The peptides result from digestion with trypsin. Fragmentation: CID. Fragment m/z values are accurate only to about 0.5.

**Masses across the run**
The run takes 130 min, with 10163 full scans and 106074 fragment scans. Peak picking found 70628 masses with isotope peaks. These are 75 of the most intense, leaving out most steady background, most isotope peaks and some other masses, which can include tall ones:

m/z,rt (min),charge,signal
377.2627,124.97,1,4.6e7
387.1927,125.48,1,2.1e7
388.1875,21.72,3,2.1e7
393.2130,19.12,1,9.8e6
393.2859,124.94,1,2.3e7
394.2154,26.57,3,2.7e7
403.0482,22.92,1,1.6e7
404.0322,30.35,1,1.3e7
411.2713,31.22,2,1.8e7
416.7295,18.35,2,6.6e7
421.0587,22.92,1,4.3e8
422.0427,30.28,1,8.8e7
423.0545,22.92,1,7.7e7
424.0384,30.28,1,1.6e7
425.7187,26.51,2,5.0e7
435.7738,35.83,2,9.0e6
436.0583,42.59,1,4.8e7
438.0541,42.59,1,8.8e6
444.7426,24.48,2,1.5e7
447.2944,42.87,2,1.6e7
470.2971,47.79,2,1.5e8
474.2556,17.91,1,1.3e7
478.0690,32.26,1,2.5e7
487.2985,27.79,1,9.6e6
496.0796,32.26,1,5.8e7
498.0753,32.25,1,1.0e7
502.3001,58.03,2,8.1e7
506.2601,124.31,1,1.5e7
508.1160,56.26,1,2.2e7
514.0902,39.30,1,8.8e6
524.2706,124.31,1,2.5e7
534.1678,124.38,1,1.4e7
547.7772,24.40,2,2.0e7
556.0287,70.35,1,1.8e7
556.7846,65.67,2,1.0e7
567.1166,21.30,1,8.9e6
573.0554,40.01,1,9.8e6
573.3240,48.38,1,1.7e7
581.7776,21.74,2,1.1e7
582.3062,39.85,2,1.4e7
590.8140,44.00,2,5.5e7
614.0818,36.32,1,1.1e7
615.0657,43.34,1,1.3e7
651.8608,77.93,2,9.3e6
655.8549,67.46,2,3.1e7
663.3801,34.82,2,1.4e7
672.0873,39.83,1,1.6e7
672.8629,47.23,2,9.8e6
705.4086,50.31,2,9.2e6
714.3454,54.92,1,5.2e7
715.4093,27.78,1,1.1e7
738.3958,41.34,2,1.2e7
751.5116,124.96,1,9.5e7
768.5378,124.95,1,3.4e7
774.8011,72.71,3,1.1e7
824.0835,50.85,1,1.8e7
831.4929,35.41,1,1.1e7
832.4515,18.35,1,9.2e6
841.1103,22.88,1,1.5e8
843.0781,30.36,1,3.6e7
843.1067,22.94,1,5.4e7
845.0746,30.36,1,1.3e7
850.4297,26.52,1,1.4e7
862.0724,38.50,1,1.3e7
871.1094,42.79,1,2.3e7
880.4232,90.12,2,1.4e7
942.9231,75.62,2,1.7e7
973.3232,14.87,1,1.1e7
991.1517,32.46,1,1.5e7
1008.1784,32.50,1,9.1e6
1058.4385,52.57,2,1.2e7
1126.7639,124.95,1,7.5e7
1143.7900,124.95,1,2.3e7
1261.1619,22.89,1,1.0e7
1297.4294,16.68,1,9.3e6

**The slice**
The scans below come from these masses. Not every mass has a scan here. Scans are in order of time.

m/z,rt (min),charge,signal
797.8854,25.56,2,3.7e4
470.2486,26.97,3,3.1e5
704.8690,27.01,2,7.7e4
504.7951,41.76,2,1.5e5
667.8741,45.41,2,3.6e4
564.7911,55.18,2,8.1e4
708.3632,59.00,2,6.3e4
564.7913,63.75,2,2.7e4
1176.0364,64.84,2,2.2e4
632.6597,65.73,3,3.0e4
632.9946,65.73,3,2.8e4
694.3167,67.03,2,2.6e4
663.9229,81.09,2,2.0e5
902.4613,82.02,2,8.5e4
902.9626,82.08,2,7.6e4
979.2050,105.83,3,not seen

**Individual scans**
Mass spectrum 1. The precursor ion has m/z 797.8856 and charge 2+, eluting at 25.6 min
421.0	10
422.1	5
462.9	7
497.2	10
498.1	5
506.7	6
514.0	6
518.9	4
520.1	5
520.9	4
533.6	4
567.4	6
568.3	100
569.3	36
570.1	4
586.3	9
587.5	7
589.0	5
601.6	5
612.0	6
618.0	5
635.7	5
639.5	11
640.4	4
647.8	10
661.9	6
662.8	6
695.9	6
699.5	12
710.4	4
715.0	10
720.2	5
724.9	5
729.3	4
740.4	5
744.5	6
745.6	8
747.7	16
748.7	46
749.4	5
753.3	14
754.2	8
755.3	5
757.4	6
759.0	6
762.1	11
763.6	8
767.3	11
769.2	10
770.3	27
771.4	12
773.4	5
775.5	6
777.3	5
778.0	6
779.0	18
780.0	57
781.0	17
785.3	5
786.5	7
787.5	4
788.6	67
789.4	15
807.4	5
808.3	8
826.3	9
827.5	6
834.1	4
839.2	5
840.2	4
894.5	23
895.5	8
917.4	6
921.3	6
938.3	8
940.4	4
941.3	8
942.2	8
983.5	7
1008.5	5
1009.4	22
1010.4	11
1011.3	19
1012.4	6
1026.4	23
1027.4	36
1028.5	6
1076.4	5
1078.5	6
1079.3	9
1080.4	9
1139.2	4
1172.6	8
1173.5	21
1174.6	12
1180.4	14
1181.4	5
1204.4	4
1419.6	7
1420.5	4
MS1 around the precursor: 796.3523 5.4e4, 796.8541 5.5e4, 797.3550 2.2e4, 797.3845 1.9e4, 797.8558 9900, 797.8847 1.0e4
Matched peaks: b5-NH3 at 497.2, y5 at 568.3, y5 13C at 569.3, y6 at 639.5, y6 13C at 640.4, y7 at 710.4, b8-NH3 at 770.3, b8-NH3 13C at 771.4, p-H2O^2 at 788.6, y8 at 807.4, y9 at 894.5, y9 13C at 895.5, b10-NH3 at 938.3, b11-H2O at 1008.5, y10 or b11-NH3 at 1009.4, b11 at 1026.4, y11 at 1080.4, b15 at 1419.6, b15 13C at 1420.5
Peptide call: QQADAADSPAAPPQAR as its M+1 isotope
Assignment confidence: very high, 99%
Runners-up: -

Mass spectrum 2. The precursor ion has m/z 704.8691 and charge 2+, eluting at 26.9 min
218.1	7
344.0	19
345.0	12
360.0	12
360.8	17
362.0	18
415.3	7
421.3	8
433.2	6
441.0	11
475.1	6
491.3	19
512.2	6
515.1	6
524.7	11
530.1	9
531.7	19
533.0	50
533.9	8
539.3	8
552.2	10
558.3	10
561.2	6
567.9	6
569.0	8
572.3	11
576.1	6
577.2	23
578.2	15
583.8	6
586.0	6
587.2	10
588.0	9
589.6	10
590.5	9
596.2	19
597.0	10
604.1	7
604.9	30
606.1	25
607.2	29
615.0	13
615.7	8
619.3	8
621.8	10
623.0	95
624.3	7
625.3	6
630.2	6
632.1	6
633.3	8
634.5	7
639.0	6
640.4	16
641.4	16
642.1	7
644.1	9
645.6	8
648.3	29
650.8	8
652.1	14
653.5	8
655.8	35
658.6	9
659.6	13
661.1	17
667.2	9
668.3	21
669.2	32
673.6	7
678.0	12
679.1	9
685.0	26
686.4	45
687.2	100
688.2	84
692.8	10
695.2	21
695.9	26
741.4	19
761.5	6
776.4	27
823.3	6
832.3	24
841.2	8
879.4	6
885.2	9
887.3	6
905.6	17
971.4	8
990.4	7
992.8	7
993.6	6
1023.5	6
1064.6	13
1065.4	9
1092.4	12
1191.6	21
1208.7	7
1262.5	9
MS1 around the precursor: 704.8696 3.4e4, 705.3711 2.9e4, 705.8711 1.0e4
Matched peaks: y2 at 218.1, y10^2 at 561.2, y5 at 577.2, y11^2 at 604.9, b6 at 633.3, y6 at 648.3, p-H2O^2 at 695.9, y7 at 776.4, b8 at 832.3, y8 at 905.6, b10 at 1092.4, b11 at 1191.6, b12 at 1262.5
Peptide call: SLSESEKAPYVAK
Assignment confidence: very high, 99%
Runners-up: -

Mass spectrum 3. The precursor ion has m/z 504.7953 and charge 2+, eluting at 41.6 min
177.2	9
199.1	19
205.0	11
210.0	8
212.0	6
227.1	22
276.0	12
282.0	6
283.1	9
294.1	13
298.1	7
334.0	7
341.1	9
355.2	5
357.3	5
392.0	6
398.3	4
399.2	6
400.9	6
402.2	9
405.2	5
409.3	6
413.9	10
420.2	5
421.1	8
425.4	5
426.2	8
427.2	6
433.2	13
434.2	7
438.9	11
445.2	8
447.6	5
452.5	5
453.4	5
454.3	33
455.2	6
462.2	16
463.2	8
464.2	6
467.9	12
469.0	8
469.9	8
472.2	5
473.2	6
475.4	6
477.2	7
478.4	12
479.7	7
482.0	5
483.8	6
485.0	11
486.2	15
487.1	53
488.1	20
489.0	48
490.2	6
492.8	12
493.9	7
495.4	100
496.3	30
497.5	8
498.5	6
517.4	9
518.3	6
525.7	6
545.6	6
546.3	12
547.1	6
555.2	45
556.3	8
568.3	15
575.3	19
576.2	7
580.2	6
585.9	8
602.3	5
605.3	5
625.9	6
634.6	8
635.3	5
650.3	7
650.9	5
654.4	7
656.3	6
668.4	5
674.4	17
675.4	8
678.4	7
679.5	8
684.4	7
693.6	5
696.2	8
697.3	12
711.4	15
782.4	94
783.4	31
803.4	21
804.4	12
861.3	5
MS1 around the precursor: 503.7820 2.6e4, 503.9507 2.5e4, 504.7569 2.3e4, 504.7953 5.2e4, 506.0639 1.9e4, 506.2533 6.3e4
Matched peaks: a2 at 199.1, b2 at 227.1, b3 at 298.1, y4 at 341.1, b4 at 355.2, y5 or b5 at 454.3, p-H2O^2 at 495.4, y6 at 555.2, y6 13C at 556.3, y7 at 654.4, b7 at 668.4, y8 at 711.4, y9 at 782.4, y9 13C at 783.4
Peptide call: LLAGVTIAHGG
Assignment confidence: very high, 99%
Runners-up: -

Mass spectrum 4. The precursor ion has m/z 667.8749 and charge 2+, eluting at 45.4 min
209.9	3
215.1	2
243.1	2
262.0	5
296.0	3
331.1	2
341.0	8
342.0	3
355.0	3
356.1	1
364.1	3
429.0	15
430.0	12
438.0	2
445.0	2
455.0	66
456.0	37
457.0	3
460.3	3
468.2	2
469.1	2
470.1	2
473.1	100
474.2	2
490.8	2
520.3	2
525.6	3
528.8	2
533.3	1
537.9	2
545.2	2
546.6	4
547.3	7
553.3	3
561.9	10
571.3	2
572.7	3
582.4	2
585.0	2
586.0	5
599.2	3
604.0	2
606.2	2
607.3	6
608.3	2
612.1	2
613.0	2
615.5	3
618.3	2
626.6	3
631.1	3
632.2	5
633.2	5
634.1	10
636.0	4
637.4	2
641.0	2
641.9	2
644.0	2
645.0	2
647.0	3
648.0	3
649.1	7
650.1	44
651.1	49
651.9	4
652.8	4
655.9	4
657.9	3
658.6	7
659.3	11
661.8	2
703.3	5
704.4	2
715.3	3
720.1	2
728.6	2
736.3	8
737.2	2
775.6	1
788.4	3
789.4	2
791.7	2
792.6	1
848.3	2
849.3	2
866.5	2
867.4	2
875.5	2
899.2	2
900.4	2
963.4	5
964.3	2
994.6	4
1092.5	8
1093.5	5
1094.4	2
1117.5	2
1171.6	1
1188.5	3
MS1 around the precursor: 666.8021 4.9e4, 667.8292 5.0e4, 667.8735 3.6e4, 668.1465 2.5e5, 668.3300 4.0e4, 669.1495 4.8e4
Matched peaks: b3 at 341.0, y4 at 460.3, y5 at 547.3, y10^2 at 561.9, b5 at 632.2, y7 at 703.3, y7 13C at 704.4, b7 at 788.4, b7 13C at 789.4, y8 at 866.5, y9 at 994.6
Peptide call: VLQQYGVSITAR
Assignment confidence: high, 90%
Runners-up: -

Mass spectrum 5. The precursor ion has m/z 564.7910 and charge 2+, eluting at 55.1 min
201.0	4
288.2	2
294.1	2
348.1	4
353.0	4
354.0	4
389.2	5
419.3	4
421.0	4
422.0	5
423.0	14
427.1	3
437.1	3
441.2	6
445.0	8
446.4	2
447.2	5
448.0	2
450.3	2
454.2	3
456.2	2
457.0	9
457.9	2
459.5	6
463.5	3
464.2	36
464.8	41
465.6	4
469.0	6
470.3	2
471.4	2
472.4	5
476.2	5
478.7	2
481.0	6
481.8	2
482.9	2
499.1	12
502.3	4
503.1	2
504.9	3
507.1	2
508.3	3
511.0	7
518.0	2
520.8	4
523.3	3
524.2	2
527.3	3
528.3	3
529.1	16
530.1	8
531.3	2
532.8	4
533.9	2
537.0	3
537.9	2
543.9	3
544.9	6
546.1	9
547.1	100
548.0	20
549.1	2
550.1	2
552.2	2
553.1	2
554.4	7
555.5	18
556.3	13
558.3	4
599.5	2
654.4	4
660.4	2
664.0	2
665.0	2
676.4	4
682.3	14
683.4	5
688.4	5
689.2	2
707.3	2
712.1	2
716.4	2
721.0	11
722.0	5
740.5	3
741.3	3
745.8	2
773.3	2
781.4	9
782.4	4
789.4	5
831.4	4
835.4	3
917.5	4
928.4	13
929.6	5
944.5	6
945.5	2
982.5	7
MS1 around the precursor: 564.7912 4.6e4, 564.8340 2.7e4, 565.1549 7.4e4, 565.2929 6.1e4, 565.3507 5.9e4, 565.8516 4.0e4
Matched peaks: b2 at 201.0, y2 at 294.1, b3 at 348.1, y3 at 441.2, b4 at 447.2, b4 13C at 448.0, y7^2 at 464.8, y8^2 at 529.1, y4 at 554.4, b5-NH3 at 558.3, y5 at 682.3, y5 13C at 683.4, b6 at 688.4, b6 13C at 689.2, y6 at 781.4, y6 13C at 782.4, b7 at 835.4, y7 at 928.4, y7 13C at 929.6, b8 at 982.5
Peptide call: AEFVQIFM(+15.99)K
Assignment confidence: very high, 99%
Runners-up: -

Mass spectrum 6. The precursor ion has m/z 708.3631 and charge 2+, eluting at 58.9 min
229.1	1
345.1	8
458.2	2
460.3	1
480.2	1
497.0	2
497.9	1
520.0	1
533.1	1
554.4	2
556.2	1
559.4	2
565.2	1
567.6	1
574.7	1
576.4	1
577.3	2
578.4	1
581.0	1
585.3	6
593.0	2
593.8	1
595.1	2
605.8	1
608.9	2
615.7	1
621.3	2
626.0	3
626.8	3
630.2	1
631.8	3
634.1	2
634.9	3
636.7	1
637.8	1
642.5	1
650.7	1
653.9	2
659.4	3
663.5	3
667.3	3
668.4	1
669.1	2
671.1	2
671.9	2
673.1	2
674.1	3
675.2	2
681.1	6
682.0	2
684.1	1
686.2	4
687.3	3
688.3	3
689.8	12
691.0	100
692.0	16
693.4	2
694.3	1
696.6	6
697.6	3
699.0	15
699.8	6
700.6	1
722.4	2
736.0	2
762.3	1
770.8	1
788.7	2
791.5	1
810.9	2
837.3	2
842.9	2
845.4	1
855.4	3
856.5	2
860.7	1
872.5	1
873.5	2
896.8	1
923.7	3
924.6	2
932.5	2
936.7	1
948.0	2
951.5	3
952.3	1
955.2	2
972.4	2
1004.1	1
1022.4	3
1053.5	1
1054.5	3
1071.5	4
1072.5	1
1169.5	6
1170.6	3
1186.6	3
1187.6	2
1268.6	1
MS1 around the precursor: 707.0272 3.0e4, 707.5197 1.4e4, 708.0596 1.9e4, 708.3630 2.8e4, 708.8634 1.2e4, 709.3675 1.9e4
Matched peaks: y3 at 345.1, y10^2 at 585.3, p-H2O^2 at 699.0, y6 at 722.4, y7 at 837.3, y8 at 951.5, y8 13C at 952.3, y9 at 1022.4, b9-NH3 at 1054.5, b9 at 1071.5, b9 13C at 1072.5, y10 at 1169.5, y10 13C at 1170.6
Peptide call: VFFANDTYLPTK
Assignment confidence: high, 90%
Runners-up: -

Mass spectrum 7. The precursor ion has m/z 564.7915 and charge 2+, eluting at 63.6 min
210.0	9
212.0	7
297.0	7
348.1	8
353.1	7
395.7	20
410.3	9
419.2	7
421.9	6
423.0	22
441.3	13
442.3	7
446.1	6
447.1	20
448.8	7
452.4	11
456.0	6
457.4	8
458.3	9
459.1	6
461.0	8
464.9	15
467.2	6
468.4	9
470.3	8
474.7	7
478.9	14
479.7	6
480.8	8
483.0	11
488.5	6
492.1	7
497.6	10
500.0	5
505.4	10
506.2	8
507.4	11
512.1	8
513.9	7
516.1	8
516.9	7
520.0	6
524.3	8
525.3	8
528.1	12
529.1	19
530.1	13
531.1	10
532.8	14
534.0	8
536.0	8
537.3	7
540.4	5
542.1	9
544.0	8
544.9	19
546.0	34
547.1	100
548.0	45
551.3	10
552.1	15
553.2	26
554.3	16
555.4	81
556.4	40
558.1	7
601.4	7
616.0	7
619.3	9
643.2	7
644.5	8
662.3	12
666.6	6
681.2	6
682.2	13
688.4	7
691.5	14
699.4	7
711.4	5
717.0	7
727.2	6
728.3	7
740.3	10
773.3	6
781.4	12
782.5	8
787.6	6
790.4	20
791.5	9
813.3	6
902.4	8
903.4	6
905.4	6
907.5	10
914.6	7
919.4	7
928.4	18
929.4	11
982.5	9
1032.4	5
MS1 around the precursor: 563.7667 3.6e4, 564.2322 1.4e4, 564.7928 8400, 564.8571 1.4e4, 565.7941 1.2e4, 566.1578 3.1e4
The same precursor as scan 5, but 9 min later. Shared peaks include that scan's b4, b6, b8, y3, y5, y6, y7 and y7^2.
Matched peaks: b3 at 348.1, y3 at 441.3, b4 at 447.1, y7^2 at 464.9, p-H2O^2 at 555.4, y5 at 682.2, b6 at 688.4, y6 at 781.4, y7 at 928.4, y7 13C at 929.4, b8 at 982.5
Peptide call: AEFVQIFM(+15.99)K
Assignment confidence: very high, 99%
Runners-up: -

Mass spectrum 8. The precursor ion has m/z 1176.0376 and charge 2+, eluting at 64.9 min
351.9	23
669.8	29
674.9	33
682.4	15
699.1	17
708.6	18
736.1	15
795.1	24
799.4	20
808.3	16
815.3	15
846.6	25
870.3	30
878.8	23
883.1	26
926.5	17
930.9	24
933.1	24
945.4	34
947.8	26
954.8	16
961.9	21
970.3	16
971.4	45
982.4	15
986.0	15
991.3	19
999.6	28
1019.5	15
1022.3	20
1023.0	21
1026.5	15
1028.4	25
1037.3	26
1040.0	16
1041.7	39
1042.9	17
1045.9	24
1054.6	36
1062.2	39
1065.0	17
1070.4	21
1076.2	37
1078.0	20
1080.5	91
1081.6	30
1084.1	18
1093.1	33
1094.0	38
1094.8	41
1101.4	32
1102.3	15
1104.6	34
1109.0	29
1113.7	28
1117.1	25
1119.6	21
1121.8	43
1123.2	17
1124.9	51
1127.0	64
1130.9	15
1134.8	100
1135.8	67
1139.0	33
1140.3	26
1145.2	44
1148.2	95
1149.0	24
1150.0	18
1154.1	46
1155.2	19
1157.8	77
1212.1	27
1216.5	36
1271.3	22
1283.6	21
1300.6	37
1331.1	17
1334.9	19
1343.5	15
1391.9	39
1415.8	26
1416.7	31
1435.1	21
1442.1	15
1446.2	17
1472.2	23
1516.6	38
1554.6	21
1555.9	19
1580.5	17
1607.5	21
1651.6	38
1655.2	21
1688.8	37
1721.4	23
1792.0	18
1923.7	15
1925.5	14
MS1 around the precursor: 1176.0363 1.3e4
Matched peaks: y13^2 at 708.6, y18^2 at 961.9, y19^2 at 1026.5, y10 at 1080.5, y10 13C at 1081.6, y12-NH3 at 1283.6, y12 at 1300.6, y13 at 1415.8, y14 at 1516.6, y16 at 1688.8
Peptide call: EGLESFTATDGYDYQGGSNVLK
Assignment confidence: high, 90%
Runners-up: -

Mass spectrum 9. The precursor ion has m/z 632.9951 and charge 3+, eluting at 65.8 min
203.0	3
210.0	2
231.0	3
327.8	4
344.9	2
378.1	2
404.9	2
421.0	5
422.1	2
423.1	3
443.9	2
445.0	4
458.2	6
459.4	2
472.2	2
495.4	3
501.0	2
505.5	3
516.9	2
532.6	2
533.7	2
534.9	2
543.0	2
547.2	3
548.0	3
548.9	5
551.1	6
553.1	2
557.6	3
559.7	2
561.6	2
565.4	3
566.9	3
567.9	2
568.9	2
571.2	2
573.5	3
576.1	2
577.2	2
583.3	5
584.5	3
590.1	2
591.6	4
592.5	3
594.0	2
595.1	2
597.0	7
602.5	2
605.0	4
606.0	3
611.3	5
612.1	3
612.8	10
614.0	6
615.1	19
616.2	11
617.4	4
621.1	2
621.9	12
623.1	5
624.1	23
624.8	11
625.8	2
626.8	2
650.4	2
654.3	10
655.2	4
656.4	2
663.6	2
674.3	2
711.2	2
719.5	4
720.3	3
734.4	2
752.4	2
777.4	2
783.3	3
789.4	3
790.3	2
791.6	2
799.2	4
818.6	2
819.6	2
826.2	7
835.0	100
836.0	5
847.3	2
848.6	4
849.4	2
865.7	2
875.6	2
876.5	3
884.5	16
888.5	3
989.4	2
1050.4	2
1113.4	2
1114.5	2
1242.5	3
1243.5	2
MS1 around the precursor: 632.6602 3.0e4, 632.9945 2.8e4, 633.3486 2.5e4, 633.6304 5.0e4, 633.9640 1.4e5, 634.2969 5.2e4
Matched peaks: y4 at 458.2, b10-H2O^2 at 612.8, b5 at 615.1, b10^2 at 621.9, y6 at 654.3, y6 13C at 655.2, y7 at 783.3, b9 at 1113.4, b9 13C at 1114.5, b10 at 1242.5, b10 13C at 1243.5
Peptide call: SLVWEHFTIEPVPGER as its M+1 isotope
Assignment confidence: very high, 98%
Runners-up: -

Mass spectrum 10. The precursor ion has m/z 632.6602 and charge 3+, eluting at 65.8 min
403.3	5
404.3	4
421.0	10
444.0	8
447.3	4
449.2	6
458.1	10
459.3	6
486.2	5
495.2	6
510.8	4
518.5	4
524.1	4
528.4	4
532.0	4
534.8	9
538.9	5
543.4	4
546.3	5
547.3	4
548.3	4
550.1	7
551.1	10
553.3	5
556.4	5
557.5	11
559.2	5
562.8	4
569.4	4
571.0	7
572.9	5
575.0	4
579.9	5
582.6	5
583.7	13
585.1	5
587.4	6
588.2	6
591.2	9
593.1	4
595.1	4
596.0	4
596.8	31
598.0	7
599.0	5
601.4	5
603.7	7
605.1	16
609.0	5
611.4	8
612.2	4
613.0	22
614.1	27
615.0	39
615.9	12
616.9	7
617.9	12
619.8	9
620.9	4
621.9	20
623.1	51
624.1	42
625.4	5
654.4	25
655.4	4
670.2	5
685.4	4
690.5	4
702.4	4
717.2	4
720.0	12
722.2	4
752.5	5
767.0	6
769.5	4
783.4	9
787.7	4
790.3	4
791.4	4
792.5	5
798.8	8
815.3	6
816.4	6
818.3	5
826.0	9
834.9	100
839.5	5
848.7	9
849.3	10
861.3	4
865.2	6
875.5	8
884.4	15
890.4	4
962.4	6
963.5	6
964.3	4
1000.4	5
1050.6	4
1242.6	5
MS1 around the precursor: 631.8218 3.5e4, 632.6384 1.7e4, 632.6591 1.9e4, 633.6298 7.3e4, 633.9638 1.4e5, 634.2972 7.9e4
Matched peaks: y4 at 458.1, b4 at 486.2, b9^2 or y5 at 557.5, b10-H2O^2 at 613.0, b5 at 615.0, b5 13C at 615.9, b10^2 at 621.9, y6 at 654.4, y6 13C at 655.4, b12^2 at 720.0, y7 at 783.4, y13^2 at 798.8, y14^2 at 848.7, b8 at 1000.4, b10 at 1242.6
Peptide call: SLVWEHFTIEPVPGER
Assignment confidence: very high, 99%
Runners-up: -

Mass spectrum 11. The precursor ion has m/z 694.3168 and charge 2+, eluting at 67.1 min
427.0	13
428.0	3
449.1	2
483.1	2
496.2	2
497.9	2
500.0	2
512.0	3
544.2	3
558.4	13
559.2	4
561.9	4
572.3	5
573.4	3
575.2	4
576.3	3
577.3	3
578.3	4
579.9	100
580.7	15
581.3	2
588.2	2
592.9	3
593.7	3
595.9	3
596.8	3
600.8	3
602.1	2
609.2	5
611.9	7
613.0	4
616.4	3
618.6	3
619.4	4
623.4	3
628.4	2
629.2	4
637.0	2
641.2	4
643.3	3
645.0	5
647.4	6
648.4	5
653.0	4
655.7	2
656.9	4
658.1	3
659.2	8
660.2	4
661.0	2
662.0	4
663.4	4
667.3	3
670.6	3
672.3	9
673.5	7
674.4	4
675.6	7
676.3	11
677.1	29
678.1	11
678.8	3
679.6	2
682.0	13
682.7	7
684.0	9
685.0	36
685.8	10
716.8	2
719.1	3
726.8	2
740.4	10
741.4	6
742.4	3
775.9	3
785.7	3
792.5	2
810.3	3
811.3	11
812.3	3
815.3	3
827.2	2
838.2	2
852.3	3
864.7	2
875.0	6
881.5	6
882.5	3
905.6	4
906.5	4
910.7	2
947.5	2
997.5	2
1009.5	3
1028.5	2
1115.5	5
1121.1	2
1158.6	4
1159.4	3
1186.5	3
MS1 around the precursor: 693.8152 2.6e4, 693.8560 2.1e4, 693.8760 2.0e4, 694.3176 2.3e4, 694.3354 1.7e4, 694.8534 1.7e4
Matched peaks: y9^2 at 579.9, b5-H2O at 623.4, b5 at 641.2, p-H2O^2 at 685.0, y9 at 1158.6, y9 13C at 1159.4
Peptide call: DIPWETYM(+15.99)STK as its M+1 isotope
Assignment confidence: high, 85%
Runners-up: -

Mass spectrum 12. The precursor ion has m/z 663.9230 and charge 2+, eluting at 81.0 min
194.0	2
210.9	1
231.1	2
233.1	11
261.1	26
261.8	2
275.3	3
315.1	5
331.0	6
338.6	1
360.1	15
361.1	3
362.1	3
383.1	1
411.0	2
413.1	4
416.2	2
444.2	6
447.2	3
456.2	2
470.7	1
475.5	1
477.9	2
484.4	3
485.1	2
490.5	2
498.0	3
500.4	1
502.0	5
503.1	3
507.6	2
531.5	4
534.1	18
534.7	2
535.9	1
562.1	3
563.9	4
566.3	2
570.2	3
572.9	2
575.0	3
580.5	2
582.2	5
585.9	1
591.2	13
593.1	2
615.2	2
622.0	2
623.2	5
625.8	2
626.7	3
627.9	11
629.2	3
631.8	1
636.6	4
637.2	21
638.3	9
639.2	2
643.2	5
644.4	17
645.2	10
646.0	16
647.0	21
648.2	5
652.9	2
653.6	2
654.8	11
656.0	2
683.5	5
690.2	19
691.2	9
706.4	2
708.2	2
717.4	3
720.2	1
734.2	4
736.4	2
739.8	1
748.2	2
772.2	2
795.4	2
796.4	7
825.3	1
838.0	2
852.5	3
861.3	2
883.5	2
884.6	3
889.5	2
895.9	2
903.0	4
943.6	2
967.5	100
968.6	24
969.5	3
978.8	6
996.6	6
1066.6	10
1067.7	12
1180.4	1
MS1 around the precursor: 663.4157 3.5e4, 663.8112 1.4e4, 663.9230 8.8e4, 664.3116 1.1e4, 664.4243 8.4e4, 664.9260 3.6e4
Matched peaks: a2 at 233.1, b2 at 261.1, y3 at 331.0, b3 at 360.1, b3 13C at 361.1, y4 at 444.2, y9^2 at 484.4, y10^2 at 534.1, b5 at 570.2, y6 at 644.4, p-H2O^2 at 654.8, b6 at 683.5, b7 at 796.4, y8-H2O at 852.5, b8 at 883.5, y9 at 967.5, y9 13C at 968.6, b9 at 996.6, y10 at 1066.6
Peptide call: IFVPLILSLPSK
Assignment confidence: very high, 99%
Runners-up: -

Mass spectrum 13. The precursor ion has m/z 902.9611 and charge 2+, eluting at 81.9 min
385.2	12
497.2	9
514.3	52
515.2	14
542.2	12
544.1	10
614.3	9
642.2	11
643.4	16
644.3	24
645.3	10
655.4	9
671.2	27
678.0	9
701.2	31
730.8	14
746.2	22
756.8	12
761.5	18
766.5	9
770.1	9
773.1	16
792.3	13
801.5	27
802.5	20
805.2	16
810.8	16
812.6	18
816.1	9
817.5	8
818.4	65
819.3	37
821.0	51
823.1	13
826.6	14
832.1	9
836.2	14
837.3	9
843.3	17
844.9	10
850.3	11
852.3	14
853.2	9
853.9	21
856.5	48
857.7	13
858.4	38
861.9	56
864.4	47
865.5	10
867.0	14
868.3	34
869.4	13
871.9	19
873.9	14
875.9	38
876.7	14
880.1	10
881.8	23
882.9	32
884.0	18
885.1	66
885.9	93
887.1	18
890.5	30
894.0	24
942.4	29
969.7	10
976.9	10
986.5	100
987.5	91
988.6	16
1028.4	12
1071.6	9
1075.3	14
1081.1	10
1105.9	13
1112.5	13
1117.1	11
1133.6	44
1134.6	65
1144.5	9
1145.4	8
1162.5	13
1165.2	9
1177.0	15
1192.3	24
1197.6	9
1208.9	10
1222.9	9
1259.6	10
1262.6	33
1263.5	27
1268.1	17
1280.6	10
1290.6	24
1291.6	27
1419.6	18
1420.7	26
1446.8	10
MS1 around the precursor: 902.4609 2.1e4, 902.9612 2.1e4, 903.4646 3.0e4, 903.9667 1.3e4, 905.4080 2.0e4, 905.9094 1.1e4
Matched peaks: y3 at 385.2, y4-NH3 at 497.2, y4 at 514.3, y4 13C at 515.2, b5 at 542.2, b6 at 671.2, b7 at 818.4, b7 13C at 819.3, y14^2 at 867.0, y8 at 986.5, y9 at 1133.6, y10 at 1262.6, y10 13C at 1263.5, b11 at 1290.6, b12 at 1419.6
Peptide call: ALDEIEFPEFVEPLR as its M+1 isotope
Assignment confidence: very high, 99%
Runners-up: -

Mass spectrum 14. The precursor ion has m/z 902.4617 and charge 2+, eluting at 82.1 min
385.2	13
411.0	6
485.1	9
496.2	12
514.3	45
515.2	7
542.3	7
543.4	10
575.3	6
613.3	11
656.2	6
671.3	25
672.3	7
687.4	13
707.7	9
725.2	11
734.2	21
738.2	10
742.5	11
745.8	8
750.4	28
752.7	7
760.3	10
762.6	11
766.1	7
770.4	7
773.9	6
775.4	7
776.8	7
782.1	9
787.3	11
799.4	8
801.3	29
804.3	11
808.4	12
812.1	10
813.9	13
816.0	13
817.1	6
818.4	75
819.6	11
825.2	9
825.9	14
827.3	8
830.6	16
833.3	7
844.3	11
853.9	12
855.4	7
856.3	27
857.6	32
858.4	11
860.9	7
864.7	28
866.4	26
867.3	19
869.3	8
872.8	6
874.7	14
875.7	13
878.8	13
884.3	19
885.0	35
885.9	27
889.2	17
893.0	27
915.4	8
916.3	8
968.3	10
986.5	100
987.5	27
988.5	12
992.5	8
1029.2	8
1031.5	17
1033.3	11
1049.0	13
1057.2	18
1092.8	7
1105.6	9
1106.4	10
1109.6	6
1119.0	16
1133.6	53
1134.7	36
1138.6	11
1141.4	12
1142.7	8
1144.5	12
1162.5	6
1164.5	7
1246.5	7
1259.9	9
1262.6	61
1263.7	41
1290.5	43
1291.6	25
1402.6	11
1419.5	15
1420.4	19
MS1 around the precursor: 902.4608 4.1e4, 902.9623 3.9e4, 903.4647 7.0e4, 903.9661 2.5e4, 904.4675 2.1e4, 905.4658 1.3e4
Matched peaks: y3 at 385.2, y4 at 514.3, y4 13C at 515.2, b5 at 542.3, y5 at 613.3, b6 at 671.3, b6 13C at 672.3, y6 at 760.3, b7 at 818.4, b7 13C at 819.6, b8 at 915.4, y8 at 986.5, y8 13C at 987.5, y9 at 1133.6, y9 13C at 1134.7, y10 at 1262.6, y10 13C at 1263.7, b11 at 1290.5, b11 13C at 1291.6
Peptide call: ALDEIEFPEFVEPLR
Assignment confidence: very high, 99%
Runners-up: -

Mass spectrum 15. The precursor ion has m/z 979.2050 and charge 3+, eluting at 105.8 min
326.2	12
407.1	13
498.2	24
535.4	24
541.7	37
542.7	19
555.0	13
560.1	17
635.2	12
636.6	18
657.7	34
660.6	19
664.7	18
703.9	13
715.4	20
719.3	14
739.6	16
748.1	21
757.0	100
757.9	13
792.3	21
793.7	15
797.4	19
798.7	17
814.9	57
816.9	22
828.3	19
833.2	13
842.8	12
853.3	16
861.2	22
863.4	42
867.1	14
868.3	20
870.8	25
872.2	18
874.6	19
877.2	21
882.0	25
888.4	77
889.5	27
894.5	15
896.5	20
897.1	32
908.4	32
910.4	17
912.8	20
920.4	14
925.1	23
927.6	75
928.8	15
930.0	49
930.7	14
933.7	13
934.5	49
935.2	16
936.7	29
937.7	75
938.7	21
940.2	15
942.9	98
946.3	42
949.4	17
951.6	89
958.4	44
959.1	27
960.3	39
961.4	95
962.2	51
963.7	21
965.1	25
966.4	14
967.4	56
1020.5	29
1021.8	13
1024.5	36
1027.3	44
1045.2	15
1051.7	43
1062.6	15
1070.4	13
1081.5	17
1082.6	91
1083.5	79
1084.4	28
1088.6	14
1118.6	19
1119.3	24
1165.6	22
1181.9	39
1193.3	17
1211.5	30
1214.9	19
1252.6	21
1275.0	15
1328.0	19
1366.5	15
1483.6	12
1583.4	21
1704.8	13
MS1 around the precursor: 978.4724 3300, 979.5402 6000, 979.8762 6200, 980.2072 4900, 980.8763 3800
Matched peaks: y10^2 at 541.7, y15^2 at 792.3, b16^2 at 798.7, b18^2 at 870.8, y8 or b9 at 888.4, b19^2 at 927.6, y20^2 or b21^2 at 1024.5, y10 at 1082.6, y10 13C at 1083.5, y12 at 1252.6
Peptide call: AFADALDAIPLALAENSGLPPIDTLTVVK
Assignment confidence: high, 90%
Runners-up: -

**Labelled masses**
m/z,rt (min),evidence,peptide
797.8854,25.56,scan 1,QQADAADSPAAPPQAR as its M+1 isotope
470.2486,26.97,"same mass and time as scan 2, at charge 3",SLSESEKAPYVAK
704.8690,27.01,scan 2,SLSESEKAPYVAK
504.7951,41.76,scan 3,LLAGVTIAHGG
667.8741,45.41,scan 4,VLQQYGVSITAR
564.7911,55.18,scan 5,AEFVQIFM(+15.99)K
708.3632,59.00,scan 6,VFFANDTYLPTK
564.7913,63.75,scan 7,AEFVQIFM(+15.99)K
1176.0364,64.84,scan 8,EGLESFTATDGYDYQGGSNVLK
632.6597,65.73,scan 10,SLVWEHFTIEPVPGER
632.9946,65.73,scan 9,SLVWEHFTIEPVPGER as its M+1 isotope
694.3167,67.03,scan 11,DIPWETYM(+15.99)STK as its M+1 isotope
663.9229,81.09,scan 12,IFVPLILSLPSK
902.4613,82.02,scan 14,ALDEIEFPEFVEPLR
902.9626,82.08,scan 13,ALDEIEFPEFVEPLR as its M+1 isotope
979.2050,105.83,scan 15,AFADALDAIPLALAENSGLPPIDTLTVVK